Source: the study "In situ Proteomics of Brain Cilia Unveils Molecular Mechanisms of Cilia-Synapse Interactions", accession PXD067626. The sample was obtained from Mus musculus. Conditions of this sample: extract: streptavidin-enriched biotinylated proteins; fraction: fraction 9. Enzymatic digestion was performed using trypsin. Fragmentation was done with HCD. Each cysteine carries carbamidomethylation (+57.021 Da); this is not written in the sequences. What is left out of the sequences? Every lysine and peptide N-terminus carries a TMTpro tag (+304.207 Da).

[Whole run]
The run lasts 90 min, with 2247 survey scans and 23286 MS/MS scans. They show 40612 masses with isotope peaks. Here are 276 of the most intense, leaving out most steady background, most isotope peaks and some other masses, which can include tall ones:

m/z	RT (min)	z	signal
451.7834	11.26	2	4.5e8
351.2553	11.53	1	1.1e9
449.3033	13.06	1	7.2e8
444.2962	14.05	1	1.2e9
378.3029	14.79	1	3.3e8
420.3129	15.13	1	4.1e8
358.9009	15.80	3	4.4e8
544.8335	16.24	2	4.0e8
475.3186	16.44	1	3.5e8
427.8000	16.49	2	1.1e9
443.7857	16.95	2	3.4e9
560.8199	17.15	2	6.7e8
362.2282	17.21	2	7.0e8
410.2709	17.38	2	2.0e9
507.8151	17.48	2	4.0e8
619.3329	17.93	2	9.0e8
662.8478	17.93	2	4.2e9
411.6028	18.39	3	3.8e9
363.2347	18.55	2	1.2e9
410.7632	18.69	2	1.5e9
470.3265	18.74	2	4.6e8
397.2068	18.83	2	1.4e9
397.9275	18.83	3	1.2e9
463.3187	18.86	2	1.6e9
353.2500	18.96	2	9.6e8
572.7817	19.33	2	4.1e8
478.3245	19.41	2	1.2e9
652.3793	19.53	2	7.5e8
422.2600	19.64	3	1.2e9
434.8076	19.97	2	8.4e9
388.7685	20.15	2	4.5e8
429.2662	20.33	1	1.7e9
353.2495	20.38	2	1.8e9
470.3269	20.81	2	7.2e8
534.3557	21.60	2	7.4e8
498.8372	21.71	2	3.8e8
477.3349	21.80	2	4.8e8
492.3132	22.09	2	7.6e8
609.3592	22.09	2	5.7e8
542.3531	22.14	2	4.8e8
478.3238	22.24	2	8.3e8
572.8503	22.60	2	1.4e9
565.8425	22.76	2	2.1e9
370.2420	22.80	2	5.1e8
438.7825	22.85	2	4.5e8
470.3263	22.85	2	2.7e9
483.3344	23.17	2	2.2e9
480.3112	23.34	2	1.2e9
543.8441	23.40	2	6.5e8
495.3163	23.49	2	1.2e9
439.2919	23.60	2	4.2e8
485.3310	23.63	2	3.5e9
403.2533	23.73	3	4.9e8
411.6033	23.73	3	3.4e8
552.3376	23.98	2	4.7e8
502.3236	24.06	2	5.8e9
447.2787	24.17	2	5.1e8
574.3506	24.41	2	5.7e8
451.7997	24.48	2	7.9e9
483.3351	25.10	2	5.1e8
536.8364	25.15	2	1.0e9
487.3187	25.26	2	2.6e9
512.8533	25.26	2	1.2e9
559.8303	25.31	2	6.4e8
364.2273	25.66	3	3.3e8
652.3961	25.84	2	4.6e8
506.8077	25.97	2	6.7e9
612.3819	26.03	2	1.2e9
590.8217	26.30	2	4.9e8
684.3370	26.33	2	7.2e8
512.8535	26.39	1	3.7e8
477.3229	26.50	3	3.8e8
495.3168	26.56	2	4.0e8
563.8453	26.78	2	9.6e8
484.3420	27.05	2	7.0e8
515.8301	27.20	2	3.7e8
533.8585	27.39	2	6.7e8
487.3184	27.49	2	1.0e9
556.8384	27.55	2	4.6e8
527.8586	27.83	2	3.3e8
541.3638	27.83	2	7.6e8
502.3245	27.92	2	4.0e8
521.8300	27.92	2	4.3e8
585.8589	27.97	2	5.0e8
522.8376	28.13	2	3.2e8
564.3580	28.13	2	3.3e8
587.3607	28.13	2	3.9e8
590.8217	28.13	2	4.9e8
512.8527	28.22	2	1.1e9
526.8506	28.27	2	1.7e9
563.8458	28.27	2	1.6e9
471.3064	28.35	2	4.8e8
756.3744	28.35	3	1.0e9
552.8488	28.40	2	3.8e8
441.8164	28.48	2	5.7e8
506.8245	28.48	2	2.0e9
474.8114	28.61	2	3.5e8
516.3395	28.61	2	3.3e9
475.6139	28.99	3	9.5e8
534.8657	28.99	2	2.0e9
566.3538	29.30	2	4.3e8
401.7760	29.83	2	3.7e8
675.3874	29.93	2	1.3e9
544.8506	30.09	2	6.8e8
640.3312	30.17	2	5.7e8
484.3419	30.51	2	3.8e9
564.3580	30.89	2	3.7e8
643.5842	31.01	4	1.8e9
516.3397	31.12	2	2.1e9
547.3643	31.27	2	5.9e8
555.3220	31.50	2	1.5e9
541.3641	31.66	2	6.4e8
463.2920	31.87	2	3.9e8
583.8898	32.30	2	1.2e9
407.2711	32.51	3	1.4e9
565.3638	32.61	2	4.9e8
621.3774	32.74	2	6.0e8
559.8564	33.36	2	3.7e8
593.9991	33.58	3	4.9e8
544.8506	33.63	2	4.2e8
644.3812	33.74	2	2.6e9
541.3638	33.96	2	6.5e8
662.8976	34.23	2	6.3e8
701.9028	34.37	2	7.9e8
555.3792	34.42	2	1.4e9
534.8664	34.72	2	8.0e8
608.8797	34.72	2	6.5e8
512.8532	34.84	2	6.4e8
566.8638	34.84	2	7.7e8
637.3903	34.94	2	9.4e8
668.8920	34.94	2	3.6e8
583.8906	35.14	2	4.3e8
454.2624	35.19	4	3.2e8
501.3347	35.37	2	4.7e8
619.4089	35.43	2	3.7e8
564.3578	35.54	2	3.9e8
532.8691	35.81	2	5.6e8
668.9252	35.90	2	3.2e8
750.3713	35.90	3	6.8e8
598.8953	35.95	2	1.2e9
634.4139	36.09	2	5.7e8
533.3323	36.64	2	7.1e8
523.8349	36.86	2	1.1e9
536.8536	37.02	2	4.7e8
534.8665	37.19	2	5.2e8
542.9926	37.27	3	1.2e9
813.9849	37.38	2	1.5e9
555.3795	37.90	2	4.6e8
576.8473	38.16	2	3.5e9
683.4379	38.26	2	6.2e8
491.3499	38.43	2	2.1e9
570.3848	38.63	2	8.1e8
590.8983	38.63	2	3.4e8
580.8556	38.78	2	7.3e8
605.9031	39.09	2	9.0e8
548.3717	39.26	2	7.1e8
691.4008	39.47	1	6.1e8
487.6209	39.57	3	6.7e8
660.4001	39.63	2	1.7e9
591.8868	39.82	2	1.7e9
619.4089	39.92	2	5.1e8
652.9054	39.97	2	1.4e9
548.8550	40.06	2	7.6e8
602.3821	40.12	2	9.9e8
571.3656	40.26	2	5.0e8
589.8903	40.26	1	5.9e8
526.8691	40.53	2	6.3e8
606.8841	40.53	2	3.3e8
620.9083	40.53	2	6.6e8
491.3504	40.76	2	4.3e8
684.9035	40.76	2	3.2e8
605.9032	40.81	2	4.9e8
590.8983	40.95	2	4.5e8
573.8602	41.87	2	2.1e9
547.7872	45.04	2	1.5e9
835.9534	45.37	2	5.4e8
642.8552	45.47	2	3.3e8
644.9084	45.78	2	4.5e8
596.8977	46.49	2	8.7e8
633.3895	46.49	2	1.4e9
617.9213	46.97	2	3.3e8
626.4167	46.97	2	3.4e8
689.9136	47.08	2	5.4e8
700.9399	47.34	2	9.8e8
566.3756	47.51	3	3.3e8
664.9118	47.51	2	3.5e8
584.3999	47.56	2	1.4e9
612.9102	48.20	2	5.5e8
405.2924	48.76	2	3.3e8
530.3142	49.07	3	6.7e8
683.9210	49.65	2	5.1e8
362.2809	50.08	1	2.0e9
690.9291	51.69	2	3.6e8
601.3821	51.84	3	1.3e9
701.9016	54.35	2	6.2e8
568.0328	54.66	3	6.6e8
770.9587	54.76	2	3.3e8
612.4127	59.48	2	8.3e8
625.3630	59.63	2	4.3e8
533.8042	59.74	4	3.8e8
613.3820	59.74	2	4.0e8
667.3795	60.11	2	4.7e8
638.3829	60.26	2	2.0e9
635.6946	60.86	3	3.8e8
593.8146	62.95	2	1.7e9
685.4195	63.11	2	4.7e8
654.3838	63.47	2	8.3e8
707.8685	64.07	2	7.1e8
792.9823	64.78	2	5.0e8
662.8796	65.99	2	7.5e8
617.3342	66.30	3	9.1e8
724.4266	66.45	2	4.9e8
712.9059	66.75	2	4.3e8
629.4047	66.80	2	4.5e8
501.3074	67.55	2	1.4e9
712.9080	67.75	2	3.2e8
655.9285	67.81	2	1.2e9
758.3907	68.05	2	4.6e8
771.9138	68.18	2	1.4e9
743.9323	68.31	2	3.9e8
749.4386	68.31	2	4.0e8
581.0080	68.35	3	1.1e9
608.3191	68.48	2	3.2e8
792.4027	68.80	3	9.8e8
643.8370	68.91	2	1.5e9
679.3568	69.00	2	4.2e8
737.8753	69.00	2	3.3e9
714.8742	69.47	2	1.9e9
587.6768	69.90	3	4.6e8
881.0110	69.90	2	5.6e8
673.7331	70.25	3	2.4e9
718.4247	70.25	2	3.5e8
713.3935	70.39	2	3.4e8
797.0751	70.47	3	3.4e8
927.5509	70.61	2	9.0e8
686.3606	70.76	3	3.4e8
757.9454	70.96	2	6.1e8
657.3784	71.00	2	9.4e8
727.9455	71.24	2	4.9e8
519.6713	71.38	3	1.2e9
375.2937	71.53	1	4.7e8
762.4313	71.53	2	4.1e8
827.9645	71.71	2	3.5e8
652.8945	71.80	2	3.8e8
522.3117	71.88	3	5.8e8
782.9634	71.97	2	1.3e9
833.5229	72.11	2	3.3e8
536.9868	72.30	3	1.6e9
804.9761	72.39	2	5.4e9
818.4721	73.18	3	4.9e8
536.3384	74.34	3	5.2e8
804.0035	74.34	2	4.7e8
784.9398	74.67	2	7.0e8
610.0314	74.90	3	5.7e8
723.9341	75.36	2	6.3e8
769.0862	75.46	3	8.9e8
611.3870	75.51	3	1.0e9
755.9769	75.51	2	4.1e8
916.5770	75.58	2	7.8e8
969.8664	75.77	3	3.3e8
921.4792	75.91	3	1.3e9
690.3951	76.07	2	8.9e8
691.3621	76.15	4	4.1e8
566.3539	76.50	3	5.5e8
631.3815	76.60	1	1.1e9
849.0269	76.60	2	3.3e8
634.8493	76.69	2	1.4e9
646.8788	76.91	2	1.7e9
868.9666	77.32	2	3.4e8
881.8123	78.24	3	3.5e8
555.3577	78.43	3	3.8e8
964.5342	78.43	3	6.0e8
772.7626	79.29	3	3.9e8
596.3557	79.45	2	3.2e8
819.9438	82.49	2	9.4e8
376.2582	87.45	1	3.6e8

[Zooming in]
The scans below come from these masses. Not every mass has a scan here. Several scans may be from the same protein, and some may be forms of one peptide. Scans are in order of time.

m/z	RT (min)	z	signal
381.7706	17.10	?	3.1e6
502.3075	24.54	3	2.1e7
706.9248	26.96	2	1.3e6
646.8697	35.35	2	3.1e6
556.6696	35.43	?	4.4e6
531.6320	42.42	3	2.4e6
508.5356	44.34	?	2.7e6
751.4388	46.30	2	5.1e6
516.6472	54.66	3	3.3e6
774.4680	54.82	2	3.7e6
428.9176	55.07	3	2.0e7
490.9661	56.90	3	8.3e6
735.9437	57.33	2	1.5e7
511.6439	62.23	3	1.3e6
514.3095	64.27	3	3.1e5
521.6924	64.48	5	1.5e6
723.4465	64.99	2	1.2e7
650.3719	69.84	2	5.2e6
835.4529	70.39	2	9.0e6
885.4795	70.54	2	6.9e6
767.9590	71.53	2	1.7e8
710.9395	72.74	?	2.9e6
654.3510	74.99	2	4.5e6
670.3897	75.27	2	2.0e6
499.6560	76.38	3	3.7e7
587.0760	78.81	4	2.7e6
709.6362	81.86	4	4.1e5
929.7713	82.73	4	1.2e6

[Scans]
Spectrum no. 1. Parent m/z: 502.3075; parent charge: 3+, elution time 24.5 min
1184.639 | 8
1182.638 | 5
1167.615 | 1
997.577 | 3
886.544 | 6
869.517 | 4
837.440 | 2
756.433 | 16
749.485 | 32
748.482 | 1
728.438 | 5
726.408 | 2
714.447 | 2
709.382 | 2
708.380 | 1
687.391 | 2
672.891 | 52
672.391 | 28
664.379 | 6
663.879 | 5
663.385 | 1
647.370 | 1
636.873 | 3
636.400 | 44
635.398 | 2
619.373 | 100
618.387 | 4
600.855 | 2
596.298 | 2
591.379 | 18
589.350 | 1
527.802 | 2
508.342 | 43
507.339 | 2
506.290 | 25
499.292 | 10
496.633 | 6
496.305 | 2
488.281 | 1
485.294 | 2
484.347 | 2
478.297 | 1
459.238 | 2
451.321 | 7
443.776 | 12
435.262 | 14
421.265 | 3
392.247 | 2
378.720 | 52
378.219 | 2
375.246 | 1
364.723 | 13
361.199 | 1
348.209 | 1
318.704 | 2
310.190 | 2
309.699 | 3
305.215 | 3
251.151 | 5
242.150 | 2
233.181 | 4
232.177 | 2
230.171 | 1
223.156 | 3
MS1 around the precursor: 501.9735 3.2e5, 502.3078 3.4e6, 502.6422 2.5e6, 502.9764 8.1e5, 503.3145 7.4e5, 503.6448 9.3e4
Candidate: SNIHLQGK - very high
Interpreted peaks: y1 = 451.32, y2 = 508.34, y3 = 636.40, y3(2+) = 318.70, y4 = 749.49, y4(2+) = 375.25, y5 = 886.54, y5(2+) = 443.78, b1 = 392.25, b2 = 506.29, b3 = 619.37, b4 = 756.43, b4(2+) = 378.72, b5 = 869.52, b5(2+) = 435.26, b6 = 997.58, b6(2+) = 499.29, b7(2+) = 527.80, y3-18 = 618.39, y3-17(2+) = 310.19, b2-18 = 488.28, a2 = 478.30, a3 = 591.38, a4 = 728.44, prec-18(3+) = 496.31, prec-17(3+) = 496.63, int(IH-28) = 223.16, int(LQ) = 242.15, int(IH) = 251.15, tag ion = 305.22

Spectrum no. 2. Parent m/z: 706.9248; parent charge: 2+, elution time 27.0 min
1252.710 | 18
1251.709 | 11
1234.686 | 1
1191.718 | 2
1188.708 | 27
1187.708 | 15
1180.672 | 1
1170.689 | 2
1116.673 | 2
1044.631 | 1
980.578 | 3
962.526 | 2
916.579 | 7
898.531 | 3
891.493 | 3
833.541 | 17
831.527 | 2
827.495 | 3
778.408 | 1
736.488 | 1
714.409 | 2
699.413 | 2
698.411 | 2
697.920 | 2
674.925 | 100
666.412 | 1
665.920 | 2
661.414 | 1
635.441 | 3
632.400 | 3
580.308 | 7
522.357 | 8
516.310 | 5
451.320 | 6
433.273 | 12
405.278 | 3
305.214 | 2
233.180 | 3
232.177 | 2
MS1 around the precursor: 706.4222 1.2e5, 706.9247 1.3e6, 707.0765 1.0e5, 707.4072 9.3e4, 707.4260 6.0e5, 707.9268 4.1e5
Candidate: QM[+15.9949]PTIAK - very high
Interpreted peaks: y1 = 451.32, y2 = 522.36, y3 = 635.44, y4 = 736.49, y5 = 833.54, y6 = 980.58, b1 = 433.27, b2 = 580.31, b4 = 778.41, b5 = 891.49, b6 = 962.53, y6-64 = 916.58, b2-64 = 516.31, b4-64 = 714.41, b5-64 = 827.50, b6-64 = 898.53, a1 = 405.28, prec-64(2+) = 674.93, prec-18(2+) = 697.92, prec-17(2+) = 698.41, tag ion = 305.21

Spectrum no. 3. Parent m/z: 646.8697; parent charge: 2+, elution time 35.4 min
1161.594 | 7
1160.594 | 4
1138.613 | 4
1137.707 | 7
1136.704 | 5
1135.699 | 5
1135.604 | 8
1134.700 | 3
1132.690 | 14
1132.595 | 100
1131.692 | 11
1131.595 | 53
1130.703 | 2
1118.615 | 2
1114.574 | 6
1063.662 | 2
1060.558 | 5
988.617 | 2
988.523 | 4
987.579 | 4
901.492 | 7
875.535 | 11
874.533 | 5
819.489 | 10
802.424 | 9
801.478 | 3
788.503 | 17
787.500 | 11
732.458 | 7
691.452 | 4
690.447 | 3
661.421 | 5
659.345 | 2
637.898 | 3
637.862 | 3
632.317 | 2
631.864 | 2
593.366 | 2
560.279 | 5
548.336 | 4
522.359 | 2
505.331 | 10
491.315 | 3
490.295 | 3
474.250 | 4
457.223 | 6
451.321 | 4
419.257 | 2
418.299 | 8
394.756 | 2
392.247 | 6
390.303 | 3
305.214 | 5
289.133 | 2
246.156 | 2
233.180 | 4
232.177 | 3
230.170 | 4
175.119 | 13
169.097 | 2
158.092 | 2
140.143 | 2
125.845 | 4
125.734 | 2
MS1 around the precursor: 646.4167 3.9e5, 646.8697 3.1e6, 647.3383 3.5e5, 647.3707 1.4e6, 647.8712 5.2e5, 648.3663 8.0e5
Candidate: SVGLASPAMR - very high
Interpreted peaks: y1 = 175.12, y4 = 474.25, y6 = 632.32, y8 = 802.42, y9 = 901.49, b1 = 392.25, b2 = 491.32, b3 = 548.34, b4 = 661.42, b5 = 732.46, b6 = 819.49, b8 = 987.58, b9 = 1118.62, y1-17 = 158.09, y2-17 = 289.13, y4-17 = 457.22, b6-18 = 801.48, prec-18(2+) = 637.86, tag ion = 305.21

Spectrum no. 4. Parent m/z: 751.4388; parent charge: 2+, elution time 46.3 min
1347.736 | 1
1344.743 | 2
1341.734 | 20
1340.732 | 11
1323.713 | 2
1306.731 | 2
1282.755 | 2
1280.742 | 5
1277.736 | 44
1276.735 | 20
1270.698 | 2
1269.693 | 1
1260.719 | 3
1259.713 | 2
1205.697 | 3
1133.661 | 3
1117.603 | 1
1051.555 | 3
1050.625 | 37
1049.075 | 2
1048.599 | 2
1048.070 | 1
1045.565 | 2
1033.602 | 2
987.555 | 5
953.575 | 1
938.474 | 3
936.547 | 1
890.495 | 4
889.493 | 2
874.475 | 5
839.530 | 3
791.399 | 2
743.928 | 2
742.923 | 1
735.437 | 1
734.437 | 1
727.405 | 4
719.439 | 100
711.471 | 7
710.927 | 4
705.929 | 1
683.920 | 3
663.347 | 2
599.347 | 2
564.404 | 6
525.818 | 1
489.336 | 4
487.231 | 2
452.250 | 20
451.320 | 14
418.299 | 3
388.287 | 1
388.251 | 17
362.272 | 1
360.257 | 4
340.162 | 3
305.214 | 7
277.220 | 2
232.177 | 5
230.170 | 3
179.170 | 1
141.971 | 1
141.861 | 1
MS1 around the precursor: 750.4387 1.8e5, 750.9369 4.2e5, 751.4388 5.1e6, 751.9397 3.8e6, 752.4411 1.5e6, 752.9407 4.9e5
Candidate: M[+15.9949]PNQFLK - very high
Interpreted peaks: y1 = 451.32, y2 = 564.40, y3 = 711.47, y4 = 839.53, y5 = 953.58, y6 = 1050.63, y6(2+) = 525.82, b1 = 452.25, b3 = 663.35, b4 = 791.40, b5 = 938.47, b6 = 1051.56, y5-17 = 936.55, y6-17 = 1033.60, b3-64 = 599.35, b4-64 = 727.41, b5-64 = 874.48, b6-64 = 987.56, prec-64(2+) = 719.44, prec-17(2+) = 742.92, int(PNQ) = 340.16, int(PNQF) = 487.23, tag ion = 305.21

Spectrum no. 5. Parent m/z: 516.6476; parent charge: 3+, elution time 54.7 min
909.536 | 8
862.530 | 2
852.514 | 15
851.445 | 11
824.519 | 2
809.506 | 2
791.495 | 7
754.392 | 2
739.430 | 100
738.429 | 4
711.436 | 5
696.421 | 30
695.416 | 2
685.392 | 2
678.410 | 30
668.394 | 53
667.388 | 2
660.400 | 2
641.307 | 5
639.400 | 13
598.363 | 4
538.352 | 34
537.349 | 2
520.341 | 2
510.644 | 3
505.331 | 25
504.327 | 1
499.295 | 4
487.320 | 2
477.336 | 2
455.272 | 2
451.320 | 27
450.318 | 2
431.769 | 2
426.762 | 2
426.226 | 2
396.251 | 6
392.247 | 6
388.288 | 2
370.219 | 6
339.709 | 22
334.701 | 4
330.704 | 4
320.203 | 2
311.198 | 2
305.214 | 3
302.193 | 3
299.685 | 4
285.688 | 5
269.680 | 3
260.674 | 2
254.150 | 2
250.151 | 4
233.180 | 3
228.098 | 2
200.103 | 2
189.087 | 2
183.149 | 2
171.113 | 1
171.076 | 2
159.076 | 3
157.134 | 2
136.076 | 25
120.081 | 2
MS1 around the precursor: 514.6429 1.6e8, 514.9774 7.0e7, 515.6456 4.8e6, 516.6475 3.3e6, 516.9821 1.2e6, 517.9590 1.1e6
Candidate: SLYALGTSK - very high
Interpreted peaks: y1 = 451.32, y2 = 538.35, y2(2+) = 269.68, y3 = 639.40, y3(2+) = 320.20, y4 = 696.42, y5 = 809.51, b1 = 392.25, b2 = 505.33, b3 = 668.39, b4 = 739.43, b5 = 852.51, b6 = 909.54, y2-18 = 520.34, y2-18(2+) = 260.67, y3-18(2+) = 311.20, y4-18 = 678.41, y4-18(2+) = 339.71, y5-18 = 791.50, y5-18(2+) = 396.25, y6-18 = 862.53, y6-18(2+) = 431.77, b2-18 = 487.32, a2 = 477.34, a4 = 711.44, a5 = 824.52, prec-18(3+) = 510.64, int(GT) = 159.08, int(TS-18) = 171.08, int(LG) = 171.11, int(TS) = 189.09, imm Y = 136.08, tag ion = 305.21

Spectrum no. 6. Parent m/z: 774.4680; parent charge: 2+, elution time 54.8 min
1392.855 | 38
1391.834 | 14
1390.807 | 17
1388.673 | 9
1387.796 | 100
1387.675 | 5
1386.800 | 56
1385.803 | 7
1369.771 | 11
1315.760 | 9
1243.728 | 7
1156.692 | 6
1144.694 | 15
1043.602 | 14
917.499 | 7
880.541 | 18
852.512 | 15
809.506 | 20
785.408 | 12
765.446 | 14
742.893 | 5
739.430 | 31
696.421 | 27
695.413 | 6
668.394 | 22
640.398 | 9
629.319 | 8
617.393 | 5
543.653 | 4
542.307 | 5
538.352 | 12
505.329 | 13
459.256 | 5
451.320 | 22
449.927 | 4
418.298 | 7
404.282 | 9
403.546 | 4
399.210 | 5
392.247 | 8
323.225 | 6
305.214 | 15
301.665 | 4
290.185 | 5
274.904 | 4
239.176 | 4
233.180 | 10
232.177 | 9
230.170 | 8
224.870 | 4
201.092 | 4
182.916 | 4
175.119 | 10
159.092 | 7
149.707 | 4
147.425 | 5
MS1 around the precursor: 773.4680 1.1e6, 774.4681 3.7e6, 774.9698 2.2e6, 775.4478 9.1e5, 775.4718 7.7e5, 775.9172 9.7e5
Same neutral mass as scan 5, at another charge and at about the same time. Shared peaks include scan 5's b2, b3, b4, b5, y1, y2, y4 and y5.
Candidate: SLYALGTSK - very high
Interpreted peaks: y1 = 451.32, y2 = 538.35, y4 = 696.42, y5 = 809.51, y6 = 880.54, y7 = 1043.60, y8 = 1156.69, b1 = 392.25, b2 = 505.33, b3 = 668.39, b4 = 739.43, b5 = 852.51, a3 = 640.40, tag ion = 305.21

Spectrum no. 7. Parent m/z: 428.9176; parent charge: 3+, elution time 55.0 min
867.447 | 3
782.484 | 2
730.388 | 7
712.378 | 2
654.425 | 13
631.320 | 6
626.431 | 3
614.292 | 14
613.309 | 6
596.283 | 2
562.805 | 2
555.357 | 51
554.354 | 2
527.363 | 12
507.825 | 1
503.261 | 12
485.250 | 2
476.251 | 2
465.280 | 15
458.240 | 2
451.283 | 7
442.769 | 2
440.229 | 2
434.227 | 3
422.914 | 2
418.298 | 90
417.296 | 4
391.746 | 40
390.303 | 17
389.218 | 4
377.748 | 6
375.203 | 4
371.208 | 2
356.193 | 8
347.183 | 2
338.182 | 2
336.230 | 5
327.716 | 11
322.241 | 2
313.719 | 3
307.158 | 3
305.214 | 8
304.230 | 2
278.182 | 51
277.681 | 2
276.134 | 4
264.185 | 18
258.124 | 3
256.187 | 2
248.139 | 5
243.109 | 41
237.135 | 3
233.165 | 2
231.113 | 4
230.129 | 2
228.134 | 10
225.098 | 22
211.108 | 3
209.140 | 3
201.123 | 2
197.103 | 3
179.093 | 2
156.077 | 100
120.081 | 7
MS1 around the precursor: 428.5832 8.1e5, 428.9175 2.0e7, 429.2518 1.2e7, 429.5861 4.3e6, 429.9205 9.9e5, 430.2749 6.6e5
Candidate: LHVQFLSH - very high
Interpreted peaks: y1 = 156.08, y2 = 243.11, y3 = 356.19, y4 = 503.26, y5 = 631.32, y6 = 730.39, y7 = 867.45, y7(2+) = 434.23, b1 = 418.30, b2 = 555.36, b2(2+) = 278.18, b3 = 654.43, b3(2+) = 327.72, b4 = 782.48, b4(2+) = 391.75, b5(2+) = 465.28, y2-18 = 225.10, y3-18 = 338.18, y4-18 = 485.25, y5-18 = 613.31, y5-17 = 614.29, y5-18(2+) = 307.16, y6-18 = 712.38, a1 = 390.30, a2 = 527.36, a3 = 626.43, prec-18(3+) = 422.91, int(LS) = 201.12, int(HV-28) = 209.14, int(VQ) = 228.13, int(HV) = 237.14, int(QF-28) = 248.14, int(QF) = 276.13, int(VQF) = 375.20, int(QFL) = 389.22, int(QFLS) = 476.25, imm F = 120.08, tag ion = 305.21

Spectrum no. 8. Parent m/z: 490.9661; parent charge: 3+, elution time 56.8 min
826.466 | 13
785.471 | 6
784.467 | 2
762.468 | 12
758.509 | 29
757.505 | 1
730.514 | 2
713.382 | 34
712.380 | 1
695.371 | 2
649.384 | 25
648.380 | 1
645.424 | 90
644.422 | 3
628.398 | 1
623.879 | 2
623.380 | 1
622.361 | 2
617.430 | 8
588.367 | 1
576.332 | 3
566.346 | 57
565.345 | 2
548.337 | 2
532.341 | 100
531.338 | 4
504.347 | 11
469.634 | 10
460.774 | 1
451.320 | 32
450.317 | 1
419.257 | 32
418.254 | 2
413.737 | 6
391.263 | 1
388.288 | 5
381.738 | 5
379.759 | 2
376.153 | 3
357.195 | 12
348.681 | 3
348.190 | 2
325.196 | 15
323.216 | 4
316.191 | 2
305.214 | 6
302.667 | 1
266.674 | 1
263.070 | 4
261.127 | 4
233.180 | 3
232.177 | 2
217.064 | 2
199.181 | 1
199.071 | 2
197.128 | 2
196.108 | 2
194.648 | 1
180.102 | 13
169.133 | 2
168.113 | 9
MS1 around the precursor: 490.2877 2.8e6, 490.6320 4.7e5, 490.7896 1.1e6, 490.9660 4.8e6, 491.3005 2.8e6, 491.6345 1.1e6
Candidate: NLLLM[+15.9949]DK - very high
Interpreted peaks: y1 = 451.32, y2 = 566.35, y3 = 713.38, y3(2+) = 357.20, y4 = 826.47, y4(2+) = 413.74, b1 = 419.26, b2 = 532.34, b3 = 645.42, b4 = 758.51, y2-18 = 548.34, y3-64 = 649.38, y3-18 = 695.37, y3-64(2+) = 325.20, y3-18(2+) = 348.19, y3-17(2+) = 348.68, y4-64 = 762.47, y4-64(2+) = 381.74, b3-17 = 628.40, a1 = 391.26, a2 = 504.35, a3 = 617.43, a4 = 730.51, prec-64(3+) = 469.63, int(LM[+15.9949]) = 261.13, int(M[+15.9949]D) = 263.07, int(LM[+15.9949]D) = 376.15, tag ion = 305.21

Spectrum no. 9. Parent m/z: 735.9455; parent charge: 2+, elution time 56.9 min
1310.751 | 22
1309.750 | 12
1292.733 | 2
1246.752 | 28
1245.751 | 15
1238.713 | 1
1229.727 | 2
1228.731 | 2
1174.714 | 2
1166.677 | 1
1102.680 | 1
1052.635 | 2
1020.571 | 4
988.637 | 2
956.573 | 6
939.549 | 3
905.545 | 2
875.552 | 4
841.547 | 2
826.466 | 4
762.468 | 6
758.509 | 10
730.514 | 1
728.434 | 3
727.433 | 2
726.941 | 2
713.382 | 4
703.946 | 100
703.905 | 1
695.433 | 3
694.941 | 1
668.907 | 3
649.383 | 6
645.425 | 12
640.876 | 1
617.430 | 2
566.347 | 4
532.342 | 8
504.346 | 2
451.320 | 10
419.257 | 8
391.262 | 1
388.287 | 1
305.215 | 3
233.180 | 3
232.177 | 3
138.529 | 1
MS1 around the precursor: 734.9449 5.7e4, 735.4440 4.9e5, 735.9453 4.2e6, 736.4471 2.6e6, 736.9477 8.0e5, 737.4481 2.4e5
Same neutral mass as scan 8, at another charge and at about the same time. The peaks in common include that scan's b1, b2, b3, b4, y1, y2, y3 and y4.
Candidate: NLLLM[+15.9949]DK - very high
Interpreted peaks: y1 = 451.32, y2 = 566.35, y3 = 713.38, y4 = 826.47, y5 = 939.55, y6 = 1052.64, b1 = 419.26, b2 = 532.34, b3 = 645.43, b4 = 758.51, b5 = 905.55, b6 = 1020.57, y3-64 = 649.38, y4-64 = 762.47, y5-64 = 875.55, y6-64 = 988.64, b5-64 = 841.55, b6-64 = 956.57, a1 = 391.26, a2 = 504.35, a3 = 617.43, a4 = 730.51, prec-64(2+) = 703.95, prec-18(2+) = 726.94, prec-17(2+) = 727.43, tag ion = 305.22

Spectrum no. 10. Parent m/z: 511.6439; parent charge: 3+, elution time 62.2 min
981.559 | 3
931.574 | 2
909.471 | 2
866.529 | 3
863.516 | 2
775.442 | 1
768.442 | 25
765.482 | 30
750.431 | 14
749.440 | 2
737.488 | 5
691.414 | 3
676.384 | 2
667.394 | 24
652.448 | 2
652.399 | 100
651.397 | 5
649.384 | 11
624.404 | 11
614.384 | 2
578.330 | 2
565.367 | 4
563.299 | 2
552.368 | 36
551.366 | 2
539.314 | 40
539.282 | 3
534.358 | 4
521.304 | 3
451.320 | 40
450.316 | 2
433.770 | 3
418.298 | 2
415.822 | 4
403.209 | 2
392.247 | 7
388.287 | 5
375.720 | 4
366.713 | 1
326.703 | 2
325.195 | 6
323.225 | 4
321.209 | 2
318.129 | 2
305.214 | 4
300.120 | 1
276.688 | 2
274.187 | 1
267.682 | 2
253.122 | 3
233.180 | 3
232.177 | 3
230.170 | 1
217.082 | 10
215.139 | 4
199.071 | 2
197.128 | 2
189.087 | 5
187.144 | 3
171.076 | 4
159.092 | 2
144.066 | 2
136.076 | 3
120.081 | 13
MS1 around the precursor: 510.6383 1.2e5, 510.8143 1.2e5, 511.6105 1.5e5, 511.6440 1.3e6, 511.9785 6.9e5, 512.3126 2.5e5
Candidate: SFLITDTK - very high
Interpreted peaks: y1 = 451.32, y2 = 552.37, y2(2+) = 276.69, y3 = 667.39, y4 = 768.44, b1 = 392.25, b2 = 539.31, b3 = 652.40, b4 = 765.48, b5 = 866.53, b6 = 981.56, y2-18 = 534.36, y2-18(2+) = 267.68, y3-18 = 649.38, y3-18(2+) = 325.20, y4-18 = 750.43, y4-18(2+) = 375.72, y5-18 = 863.52, b2-18 = 521.30, a3 = 624.40, a4 = 737.49, int(IT-28) = 187.14, int(TD-28) = 189.09, int(IT-18) = 197.13, int(TD-18) = 199.07, int(IT) = 215.14, int(TD) = 217.08, int(TDT-18) = 300.12, int(TDT) = 318.13, imm F = 120.08, tag ion = 305.21

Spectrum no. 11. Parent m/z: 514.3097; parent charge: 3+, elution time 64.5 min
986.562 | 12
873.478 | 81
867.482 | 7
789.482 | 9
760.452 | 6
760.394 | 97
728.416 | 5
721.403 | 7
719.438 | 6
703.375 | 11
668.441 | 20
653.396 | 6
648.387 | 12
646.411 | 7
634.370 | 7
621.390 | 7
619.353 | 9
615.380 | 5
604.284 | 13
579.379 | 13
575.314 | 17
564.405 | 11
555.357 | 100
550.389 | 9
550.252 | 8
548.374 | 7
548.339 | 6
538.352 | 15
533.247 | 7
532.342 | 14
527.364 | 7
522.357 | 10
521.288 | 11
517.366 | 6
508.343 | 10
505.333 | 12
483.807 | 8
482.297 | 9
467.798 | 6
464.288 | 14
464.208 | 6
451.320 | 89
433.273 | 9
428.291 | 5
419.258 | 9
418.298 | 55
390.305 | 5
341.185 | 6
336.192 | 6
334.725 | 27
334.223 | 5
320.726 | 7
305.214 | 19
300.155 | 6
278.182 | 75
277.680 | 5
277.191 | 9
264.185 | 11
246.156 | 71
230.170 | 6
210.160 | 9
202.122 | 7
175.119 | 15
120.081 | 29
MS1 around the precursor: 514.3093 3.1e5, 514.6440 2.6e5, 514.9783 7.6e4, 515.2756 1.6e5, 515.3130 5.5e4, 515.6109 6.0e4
Candidate: LHILGQTLDAR - very high
Interpreted peaks: y1 = 175.12, y2 = 246.16, y5 = 575.31, y6 = 703.38, y7 = 760.39, y8 = 873.48, y9 = 986.56, b1 = 418.30, b2 = 555.36, b2(2+) = 278.18, b3 = 668.44, b3(2+) = 334.73, b6(2+) = 483.81, b9(2+) = 648.39, a1 = 390.31, a2 = 527.36, int(LDA) = 300.16, tag ion = 305.21

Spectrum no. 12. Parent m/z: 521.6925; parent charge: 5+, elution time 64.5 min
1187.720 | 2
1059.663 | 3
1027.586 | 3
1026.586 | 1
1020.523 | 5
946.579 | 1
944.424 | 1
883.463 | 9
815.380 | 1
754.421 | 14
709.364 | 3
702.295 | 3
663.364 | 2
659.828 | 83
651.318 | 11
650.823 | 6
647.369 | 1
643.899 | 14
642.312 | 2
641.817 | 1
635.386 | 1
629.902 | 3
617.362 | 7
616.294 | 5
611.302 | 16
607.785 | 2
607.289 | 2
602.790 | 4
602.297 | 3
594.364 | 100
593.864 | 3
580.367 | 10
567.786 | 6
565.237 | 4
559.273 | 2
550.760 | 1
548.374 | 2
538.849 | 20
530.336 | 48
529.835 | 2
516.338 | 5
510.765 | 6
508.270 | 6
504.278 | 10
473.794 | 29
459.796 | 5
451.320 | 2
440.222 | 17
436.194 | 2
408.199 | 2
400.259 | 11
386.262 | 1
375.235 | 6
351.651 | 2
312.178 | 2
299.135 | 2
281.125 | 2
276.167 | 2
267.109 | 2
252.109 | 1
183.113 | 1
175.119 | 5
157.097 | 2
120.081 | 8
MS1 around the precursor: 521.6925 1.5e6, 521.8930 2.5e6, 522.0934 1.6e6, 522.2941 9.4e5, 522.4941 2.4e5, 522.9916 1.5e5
Candidate: RLPQFLQVPSNHEHIEVTR - very high
Interpreted peaks: y1 = 175.12, y2 = 276.17, y3 = 375.24, y4 = 504.28, y5 = 617.36, y6 = 754.42, y7 = 883.46, y8 = 1020.52, y8(2+) = 510.77, y9(2+) = 567.79, y10(2+) = 611.30, y11(2+) = 659.83, y11(3+) = 440.22, y12(2+) = 709.36, b4(2+) = 400.26, b5 = 946.58, b5(2+) = 473.79, b6 = 1059.66, b6(2+) = 530.34, b7 = 1187.72, b7(2+) = 594.36, b8(2+) = 643.90, b14(3+) = 663.36, y9-17(2+) = 559.27, y10-18(2+) = 602.30, y10-17(2+) = 602.79, y11-18(2+) = 650.82, y11-17(2+) = 651.32, b8-17(2+) = 635.39, int(NH) = 252.11, int(HE) = 267.11, int(PSN-18) = 281.13, int(PSN) = 299.14, int(PSNH) = 436.19, int(PSNHE) = 565.24, int(PSNHEH) = 702.30, imm F = 120.08

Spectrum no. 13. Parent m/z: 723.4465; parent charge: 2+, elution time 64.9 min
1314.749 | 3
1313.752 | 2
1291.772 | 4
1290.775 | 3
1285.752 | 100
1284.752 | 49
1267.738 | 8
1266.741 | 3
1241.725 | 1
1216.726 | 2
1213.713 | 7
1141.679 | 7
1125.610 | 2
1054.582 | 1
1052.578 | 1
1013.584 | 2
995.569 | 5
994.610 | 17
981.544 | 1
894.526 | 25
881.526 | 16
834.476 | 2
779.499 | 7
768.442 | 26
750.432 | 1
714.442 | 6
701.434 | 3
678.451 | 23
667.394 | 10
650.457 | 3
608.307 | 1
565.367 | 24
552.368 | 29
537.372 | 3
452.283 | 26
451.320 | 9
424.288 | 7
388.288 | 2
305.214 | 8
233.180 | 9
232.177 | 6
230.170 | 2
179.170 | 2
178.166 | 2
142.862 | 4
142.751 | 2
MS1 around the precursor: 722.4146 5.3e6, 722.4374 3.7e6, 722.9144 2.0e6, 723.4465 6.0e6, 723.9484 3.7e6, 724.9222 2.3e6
Relative to scan 10, the neutral mass is about 87.03 Da lighter. Recurring here: that scan's y1, y2, y3 and y4. Shifted by that mass: scan 10's b2 to 452.28 (b1 here), b3 to 565.37 (b2 here), b4 to 678.45 (b3 here), b5 to 779.50 (b4 here), b6 to 894.53 (b5 here).
Candidate: FLITDTK - very high
Interpreted peaks: y1 = 451.32, y2 = 552.37, y3 = 667.39, y4 = 768.44, y5 = 881.53, y6 = 994.61, b1 = 452.28, b2 = 565.37, b3 = 678.45, b4 = 779.50, b5 = 894.53, b6 = 995.57, y4-18 = 750.43, a1 = 424.29, a2 = 537.37, a3 = 650.46, prec-18(2+) = 714.44, tag ion = 305.21

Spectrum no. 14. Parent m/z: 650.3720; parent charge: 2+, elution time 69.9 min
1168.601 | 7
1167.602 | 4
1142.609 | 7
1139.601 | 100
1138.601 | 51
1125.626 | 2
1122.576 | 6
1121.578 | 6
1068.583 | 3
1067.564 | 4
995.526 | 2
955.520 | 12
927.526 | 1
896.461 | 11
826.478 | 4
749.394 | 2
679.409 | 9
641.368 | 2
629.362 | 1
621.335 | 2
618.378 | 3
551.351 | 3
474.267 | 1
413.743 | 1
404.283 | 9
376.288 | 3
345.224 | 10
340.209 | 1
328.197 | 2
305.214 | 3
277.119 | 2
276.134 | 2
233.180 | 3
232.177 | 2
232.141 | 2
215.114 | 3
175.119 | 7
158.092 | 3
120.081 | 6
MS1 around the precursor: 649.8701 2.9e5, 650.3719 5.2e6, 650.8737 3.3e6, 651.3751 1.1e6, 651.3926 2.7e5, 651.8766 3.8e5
Candidate: VFQFELGR - very high
Interpreted peaks: y1 = 175.12, y2 = 232.14, y3 = 345.22, y4 = 474.27, y5 = 621.34, y6 = 749.39, y7 = 896.46, b1 = 404.28, b2 = 551.35, b3 = 679.41, b4 = 826.48, b5 = 955.52, b7 = 1125.63, y1-17 = 158.09, y2-17 = 215.11, y3-17 = 328.20, a1 = 376.29, a5 = 927.53, prec-18(2+) = 641.37, imm F = 120.08, tag ion = 305.21

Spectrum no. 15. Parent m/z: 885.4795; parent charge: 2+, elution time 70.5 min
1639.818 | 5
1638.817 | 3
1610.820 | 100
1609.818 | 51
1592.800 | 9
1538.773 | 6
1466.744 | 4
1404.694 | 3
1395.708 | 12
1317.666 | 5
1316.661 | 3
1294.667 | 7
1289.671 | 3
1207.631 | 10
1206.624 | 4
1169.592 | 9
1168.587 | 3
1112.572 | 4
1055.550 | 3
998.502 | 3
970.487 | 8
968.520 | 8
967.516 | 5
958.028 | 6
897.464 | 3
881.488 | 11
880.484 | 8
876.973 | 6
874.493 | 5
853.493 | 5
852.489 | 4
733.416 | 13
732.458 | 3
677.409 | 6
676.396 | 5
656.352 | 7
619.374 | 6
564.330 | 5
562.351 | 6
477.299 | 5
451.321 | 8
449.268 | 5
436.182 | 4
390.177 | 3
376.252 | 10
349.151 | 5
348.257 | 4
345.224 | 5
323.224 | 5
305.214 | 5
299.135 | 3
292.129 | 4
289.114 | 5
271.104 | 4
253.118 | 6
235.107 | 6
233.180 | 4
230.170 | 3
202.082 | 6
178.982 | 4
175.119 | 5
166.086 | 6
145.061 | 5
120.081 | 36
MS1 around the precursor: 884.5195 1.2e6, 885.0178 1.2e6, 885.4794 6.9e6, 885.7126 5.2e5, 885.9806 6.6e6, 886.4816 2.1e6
Relative to scan 14, this peptide measures about 470.22 Da heavier. Shared peaks include that scan's y1 and y3. Moved by the same mass: scan 14's b1 to 874.49 (b6 here).
Candidate: ATSPNVFQFELGR - low
Interpreted peaks: y1 = 175.12, y3 = 345.22, y10 = 1206.62, b1 = 376.25, b2 = 477.30, b3 = 564.33, b6 = 874.49, a1 = 348.26, prec-17(2+) = 876.97, imm F = 120.08, tag ion = 305.21

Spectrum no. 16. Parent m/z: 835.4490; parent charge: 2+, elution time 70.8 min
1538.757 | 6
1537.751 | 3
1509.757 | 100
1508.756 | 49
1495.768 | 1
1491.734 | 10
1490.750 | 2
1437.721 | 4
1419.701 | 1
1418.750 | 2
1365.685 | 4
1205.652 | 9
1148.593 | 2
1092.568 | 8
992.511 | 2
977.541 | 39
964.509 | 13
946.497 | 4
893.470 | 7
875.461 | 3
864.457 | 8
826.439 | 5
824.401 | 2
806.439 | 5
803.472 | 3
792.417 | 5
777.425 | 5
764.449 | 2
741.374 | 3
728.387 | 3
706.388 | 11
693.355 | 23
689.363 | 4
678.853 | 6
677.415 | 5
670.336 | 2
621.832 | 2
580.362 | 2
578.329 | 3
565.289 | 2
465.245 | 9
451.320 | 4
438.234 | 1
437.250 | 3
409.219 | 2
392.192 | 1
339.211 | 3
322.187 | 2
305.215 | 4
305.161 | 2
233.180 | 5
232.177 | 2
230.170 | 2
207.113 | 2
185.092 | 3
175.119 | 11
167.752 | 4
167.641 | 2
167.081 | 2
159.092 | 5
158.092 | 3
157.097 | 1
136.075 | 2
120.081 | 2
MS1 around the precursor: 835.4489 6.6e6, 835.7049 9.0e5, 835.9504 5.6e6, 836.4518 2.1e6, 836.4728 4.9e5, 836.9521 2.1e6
Candidate: CLDLSAPSISFR - very high
Interpreted peaks: y1 = 175.12, y2 = 322.19, y3 = 409.22, y6 = 706.39, y7 = 777.43, y8 = 864.46, y9 = 977.54, y10 = 1092.57, y11 = 1205.65, b1 = 465.25, b2 = 578.33, b3 = 693.36, b4 = 806.44, b5 = 893.47, b6 = 964.51, b8 = 1148.59, b11 = 1495.77, y1-17 = 158.09, y2-17 = 305.16, y3-17 = 392.19, y6-17 = 689.36, b5-18 = 875.46, b6-18 = 946.50, a1 = 437.25, prec-18(2+) = 826.44, int(PS-28) = 157.10, int(PS-18) = 167.08, int(PS) = 185.09, imm F = 120.08, tag ion = 305.22

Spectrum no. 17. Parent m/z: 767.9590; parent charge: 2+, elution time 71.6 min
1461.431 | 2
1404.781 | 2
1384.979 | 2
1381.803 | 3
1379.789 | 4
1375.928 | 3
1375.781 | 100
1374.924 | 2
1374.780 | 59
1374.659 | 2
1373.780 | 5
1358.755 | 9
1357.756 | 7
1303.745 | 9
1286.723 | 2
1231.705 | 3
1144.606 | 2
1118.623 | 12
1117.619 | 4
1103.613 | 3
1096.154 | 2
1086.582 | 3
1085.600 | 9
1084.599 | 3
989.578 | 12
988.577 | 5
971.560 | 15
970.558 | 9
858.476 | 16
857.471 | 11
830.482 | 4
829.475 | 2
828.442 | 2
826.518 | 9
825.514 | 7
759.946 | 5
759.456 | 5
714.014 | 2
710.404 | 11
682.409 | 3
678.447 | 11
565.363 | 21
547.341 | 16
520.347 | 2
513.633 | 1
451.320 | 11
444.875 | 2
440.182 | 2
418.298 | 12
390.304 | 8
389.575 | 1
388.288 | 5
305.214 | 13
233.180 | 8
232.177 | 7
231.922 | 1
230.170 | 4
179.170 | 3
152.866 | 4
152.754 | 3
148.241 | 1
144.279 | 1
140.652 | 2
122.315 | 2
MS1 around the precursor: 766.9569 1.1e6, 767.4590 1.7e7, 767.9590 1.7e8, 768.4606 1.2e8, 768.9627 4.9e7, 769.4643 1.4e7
Candidate: LEYFINK - very high
Interpreted peaks: y1 = 451.32, y2 = 565.36, y3 = 678.45, y4 = 825.51, y5 = 988.58, y6 = 1117.62, b1 = 418.30, b2 = 547.34, b3 = 710.40, b4 = 857.47, b5 = 970.56, b6 = 1084.60, y5-17 = 971.56, a1 = 390.30, a3 = 682.41, a4 = 829.48, int(EYF) = 440.18, tag ion = 305.21

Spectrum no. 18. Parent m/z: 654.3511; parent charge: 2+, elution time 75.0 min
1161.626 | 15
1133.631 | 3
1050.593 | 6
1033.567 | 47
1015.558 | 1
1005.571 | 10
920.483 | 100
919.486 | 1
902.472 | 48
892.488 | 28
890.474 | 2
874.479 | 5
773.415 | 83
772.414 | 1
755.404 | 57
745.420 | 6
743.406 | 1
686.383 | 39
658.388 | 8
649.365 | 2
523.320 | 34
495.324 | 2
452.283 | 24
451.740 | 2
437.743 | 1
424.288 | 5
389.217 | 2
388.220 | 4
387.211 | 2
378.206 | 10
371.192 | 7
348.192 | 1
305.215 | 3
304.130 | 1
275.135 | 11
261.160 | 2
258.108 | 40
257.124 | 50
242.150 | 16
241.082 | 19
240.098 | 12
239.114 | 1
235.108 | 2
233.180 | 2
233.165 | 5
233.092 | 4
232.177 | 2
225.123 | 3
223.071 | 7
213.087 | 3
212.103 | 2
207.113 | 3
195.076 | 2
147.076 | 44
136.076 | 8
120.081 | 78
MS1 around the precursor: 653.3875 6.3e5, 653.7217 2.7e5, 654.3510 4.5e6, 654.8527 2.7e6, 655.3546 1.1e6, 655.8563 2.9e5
Candidate: FAYSFLQQ - very high
Interpreted peaks: y1 = 147.08, y2 = 275.14, y3 = 388.22, b1 = 452.28, b2 = 523.32, b3 = 686.38, b4 = 773.42, b5 = 920.48, b6 = 1033.57, b7 = 1161.63, y2-18 = 257.12, y2-17 = 258.11, y3-17 = 371.19, b4-18 = 755.40, b5-18 = 902.47, b6-18 = 1015.56, a1 = 424.29, a2 = 495.32, a3 = 658.39, a4 = 745.42, a5 = 892.49, a6 = 1005.57, a7 = 1133.63, int(AY-28) = 207.11, int(FL-28) = 233.17, int(AY) = 235.11, int(LQ) = 242.15, int(FL) = 261.16, int(SFL) = 348.19, int(FLQ) = 389.22, imm F = 120.08, imm Y = 136.08, tag ion = 305.22

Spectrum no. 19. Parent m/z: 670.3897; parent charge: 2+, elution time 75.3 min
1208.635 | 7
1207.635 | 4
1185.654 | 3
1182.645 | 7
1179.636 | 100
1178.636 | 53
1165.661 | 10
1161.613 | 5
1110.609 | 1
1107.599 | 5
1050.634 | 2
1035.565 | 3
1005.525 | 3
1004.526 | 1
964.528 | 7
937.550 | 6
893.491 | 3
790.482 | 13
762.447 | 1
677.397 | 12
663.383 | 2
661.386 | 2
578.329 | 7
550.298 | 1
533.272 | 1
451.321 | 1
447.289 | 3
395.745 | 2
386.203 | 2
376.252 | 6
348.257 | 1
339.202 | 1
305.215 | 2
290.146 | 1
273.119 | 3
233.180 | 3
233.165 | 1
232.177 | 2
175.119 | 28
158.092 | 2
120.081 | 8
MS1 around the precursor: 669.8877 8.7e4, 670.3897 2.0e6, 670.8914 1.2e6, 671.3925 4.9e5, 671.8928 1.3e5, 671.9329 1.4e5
Candidate: AAMVLFLDR - very high
Interpreted peaks: y1 = 175.12, y2 = 290.15, y4 = 550.30, y5 = 663.38, y6 = 762.45, y7 = 893.49, y8 = 964.53, b1 = 376.25, b2 = 447.29, b3 = 578.33, b4 = 677.40, b5 = 790.48, b6 = 937.55, b7 = 1050.63, b8 = 1165.66, y1-17 = 158.09, y2-17 = 273.12, y3-17 = 386.20, y4-17 = 533.27, a1 = 348.26, prec-18(2+) = 661.39, imm F = 120.08, tag ion = 305.22

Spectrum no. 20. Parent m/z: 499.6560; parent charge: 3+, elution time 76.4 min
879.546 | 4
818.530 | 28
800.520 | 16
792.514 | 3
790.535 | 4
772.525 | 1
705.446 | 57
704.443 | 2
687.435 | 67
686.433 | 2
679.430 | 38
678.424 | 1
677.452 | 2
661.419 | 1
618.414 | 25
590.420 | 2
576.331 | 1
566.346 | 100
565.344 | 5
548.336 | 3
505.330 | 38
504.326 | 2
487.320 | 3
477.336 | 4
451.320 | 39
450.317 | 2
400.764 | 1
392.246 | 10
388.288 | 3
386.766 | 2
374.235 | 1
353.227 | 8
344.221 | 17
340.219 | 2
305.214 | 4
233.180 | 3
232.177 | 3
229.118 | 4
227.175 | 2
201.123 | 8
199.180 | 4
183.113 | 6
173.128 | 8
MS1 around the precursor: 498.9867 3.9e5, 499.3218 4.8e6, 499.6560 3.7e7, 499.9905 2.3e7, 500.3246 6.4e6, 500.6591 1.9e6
Candidate: SIISLLDK - very high
Interpreted peaks: y1 = 451.32, y2 = 566.35, y3 = 679.43, y3(2+) = 340.22, y4 = 792.51, y5 = 879.55, b1 = 392.25, b2 = 505.33, b3 = 618.41, b4 = 705.45, b5 = 818.53, y2-18 = 548.34, y3-18 = 661.42, b2-18 = 487.32, b4-18 = 687.44, b5-18 = 800.52, a2 = 477.34, a3 = 590.42, a4 = 677.45, a5 = 790.54, int(IS-28) = 173.13, int(IS-18) = 183.11, int(II-28) = 199.18, int(IS) = 201.12, int(II) = 227.18, int(LD) = 229.12, tag ion = 305.21

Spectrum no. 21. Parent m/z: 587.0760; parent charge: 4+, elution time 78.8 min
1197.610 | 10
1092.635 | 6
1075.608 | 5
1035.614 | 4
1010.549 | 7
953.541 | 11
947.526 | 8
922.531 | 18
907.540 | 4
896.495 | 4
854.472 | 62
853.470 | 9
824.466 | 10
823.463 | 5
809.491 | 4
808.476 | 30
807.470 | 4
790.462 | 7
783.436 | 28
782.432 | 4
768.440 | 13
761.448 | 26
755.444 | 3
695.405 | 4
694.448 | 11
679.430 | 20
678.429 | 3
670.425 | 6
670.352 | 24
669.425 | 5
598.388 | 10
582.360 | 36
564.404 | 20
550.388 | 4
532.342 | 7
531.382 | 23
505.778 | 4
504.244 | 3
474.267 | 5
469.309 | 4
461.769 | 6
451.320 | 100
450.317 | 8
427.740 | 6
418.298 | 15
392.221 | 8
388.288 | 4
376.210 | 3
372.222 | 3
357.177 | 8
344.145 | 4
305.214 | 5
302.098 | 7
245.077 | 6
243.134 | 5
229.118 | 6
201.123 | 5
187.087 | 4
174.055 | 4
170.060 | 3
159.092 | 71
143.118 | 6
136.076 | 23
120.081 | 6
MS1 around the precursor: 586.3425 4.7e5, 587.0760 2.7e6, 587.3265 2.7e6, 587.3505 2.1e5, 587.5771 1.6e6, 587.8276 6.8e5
Candidate: IIYNNLGIDEGAWMK - very high
Interpreted peaks: y1 = 451.32, y2 = 582.36, y3 = 768.44, y5 = 896.50, b1 = 418.30, b2 = 531.38, b3 = 694.45, b5 = 922.53, b6 = 1035.61, b7 = 1092.64, y3-17(2+) = 376.21, b7-17 = 1075.61, prec(3+) = 782.43, int(ID-28) = 201.12, int(ID) = 229.12, int(DE) = 245.08, int(DEG) = 302.10, imm Y = 136.08, imm W = 159.09, tag ion = 305.21

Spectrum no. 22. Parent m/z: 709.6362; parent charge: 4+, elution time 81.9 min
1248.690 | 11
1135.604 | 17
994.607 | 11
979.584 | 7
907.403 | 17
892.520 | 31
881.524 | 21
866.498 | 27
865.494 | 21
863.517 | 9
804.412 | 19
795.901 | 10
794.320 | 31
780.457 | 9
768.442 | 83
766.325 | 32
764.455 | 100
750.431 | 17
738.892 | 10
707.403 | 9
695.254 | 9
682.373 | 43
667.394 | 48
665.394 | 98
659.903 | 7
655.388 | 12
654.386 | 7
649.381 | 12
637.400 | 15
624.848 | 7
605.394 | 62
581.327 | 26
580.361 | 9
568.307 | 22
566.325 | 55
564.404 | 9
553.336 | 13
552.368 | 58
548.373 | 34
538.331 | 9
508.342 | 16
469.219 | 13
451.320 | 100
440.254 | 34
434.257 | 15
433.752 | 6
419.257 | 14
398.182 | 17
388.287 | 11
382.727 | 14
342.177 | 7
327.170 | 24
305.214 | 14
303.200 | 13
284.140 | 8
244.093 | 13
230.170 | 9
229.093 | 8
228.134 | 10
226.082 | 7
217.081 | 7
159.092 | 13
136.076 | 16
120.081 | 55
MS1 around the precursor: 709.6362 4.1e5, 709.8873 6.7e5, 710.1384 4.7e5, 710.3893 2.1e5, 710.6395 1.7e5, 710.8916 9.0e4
Relative to scan 10, the neutral mass is about 1302.61 Da heavier. Recurring here: that scan's y1, y2, y3 and y4.
Candidate: NFVVQNEINNMSFLITDTK - very high
Interpreted peaks: y1 = 451.32, y2 = 552.37, y3 = 667.39, y4 = 768.44, y5 = 881.52, y6 = 994.61, y17(4+) = 568.31, b1 = 419.26, b2 = 566.33, b3 = 665.39, b4 = 764.46, b5 = 892.52, b7 = 1135.60, b8 = 1248.69, y3-18 = 649.38, y4-18 = 750.43, y5-18 = 863.52, a2 = 538.33, a3 = 637.40, int(TD) = 217.08, int(NE-18) = 226.08, int(VQ) = 228.13, int(NN) = 229.09, int(NE) = 244.09, int(VQN) = 342.18, imm F = 120.08, tag ion = 305.21

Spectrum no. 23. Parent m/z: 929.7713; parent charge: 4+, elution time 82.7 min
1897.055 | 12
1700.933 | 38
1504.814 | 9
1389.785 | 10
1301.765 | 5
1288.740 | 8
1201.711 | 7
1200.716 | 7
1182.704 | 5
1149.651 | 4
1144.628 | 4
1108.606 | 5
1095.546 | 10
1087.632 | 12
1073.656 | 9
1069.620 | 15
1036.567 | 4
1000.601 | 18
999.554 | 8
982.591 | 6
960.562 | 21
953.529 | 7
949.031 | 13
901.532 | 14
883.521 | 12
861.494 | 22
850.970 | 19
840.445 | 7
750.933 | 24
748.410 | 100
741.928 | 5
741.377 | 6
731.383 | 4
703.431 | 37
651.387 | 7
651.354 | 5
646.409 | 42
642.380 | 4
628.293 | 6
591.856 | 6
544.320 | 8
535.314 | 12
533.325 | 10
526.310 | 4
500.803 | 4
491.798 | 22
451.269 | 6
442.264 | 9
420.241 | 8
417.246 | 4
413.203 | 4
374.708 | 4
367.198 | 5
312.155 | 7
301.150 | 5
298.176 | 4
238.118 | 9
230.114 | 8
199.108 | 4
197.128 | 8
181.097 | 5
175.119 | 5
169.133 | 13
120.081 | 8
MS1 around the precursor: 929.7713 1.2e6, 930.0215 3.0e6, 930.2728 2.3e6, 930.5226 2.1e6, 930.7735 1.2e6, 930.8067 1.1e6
Candidate: DLLGPTVSLTQAAFTPVPVDTSQIVLPPHLER - very high
Interpreted peaks: y1 = 175.12, y3 = 417.25, y5 = 651.35, y6 = 748.41, y6(2+) = 374.71, y7 = 861.49, y8 = 960.56, y9 = 1073.66, y10 = 1201.71, y11 = 1288.74, y12 = 1389.79, y13 = 1504.81, y15 = 1700.93, y15(2+) = 850.97, y17 = 1897.06, y17(2+) = 949.03, y18(2+) = 999.55, y20(2+) = 1108.61, b1 = 420.24, b2 = 533.33, b3 = 646.41, b4 = 703.43, b6 = 901.53, b7 = 1000.60, b8 = 1087.63, b9 = 1200.72, b10 = 1301.77, y6-17 = 731.38, b6-18 = 883.52, b7-18 = 982.59, b8-18 = 1069.62, b9-18 = 1182.70, int(PV-28) = 169.13, int(PT-18) = 181.10, int(PV) = 197.13, int(PT) = 199.11, int(TQ) = 230.11, int(PTV) = 298.18, int(TQA) = 301.15, int(PVD) = 312.16, int(PVDT) = 413.20, int(PVDTSQ) = 628.29, imm F = 120.08

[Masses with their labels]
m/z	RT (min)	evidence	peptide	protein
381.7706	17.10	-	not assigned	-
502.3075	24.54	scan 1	SNIHLQGK	Ryr2
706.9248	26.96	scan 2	QM[+15.9949]PTIAK	Ryr2
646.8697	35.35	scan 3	SVGLASPAMR	Ryr2
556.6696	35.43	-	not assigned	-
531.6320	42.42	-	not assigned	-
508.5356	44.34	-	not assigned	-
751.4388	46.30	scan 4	M[+15.9949]PNQFLK	Ryr2
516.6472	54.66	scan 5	SLYALGTSK	Ryr2
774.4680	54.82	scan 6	SLYALGTSK	Ryr2
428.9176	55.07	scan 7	LHVQFLSH	Ryr2
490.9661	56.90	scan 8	NLLLM[+15.9949]DK	Ryr2
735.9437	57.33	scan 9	NLLLM[+15.9949]DK	Ryr2
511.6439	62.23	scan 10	SFLITDTK	Ryr2
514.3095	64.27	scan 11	LHILGQTLDAR	Ryr2
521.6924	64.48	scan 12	RLPQFLQVPSNHEHIEVTR	Ryr2
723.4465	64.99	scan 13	FLITDTK	Ryr2
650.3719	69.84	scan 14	VFQFELGR	Ryr2
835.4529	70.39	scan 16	CLDLSAPSISFR	Ryr2
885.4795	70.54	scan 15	ATSPNVFQFELGR (uncertain)	Ryr2, if the peptide is right
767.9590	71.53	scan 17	LEYFINK	Ryr2
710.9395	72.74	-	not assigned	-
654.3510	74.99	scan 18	FAYSFLQQ	Ryr2
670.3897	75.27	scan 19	AAMVLFLDR	Ryr2
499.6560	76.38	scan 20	SIISLLDK	Ryr2 (or a close relative)
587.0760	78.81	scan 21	IIYNNLGIDEGAWMK	Ryr2
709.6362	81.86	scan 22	NFVVQNEINNMSFLITDTK	Ryr2
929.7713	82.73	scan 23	DLLGPTVSLTQAAFTPVPVDTSQIVLPPHLER	Ryr2

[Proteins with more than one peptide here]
- Scans 1, 2, 3, 4, 5, 6, 7, 8, 9, 10, 11, 12, 13, 14, 16, 17, 18, 19, 20, 21, 22 and 23: 20 peptides of Ryanodine receptor 2 (Ryr2, E9Q401). These scans cover residues 313-319, 596-603, 758-769, 849-880, 1254-1272, 1553-1560, 1587-1594, 1600-1606, 2225-2234, 2440-2446, 2465-2473, 2716-2722, 2920-2927, 3032-3042, 3135-3143, 3282-3296, 3417-3435 and 3510-3517 of its 4966 residues. 1 of the peptides could also come from a close relative. Scan 15 may belong here too.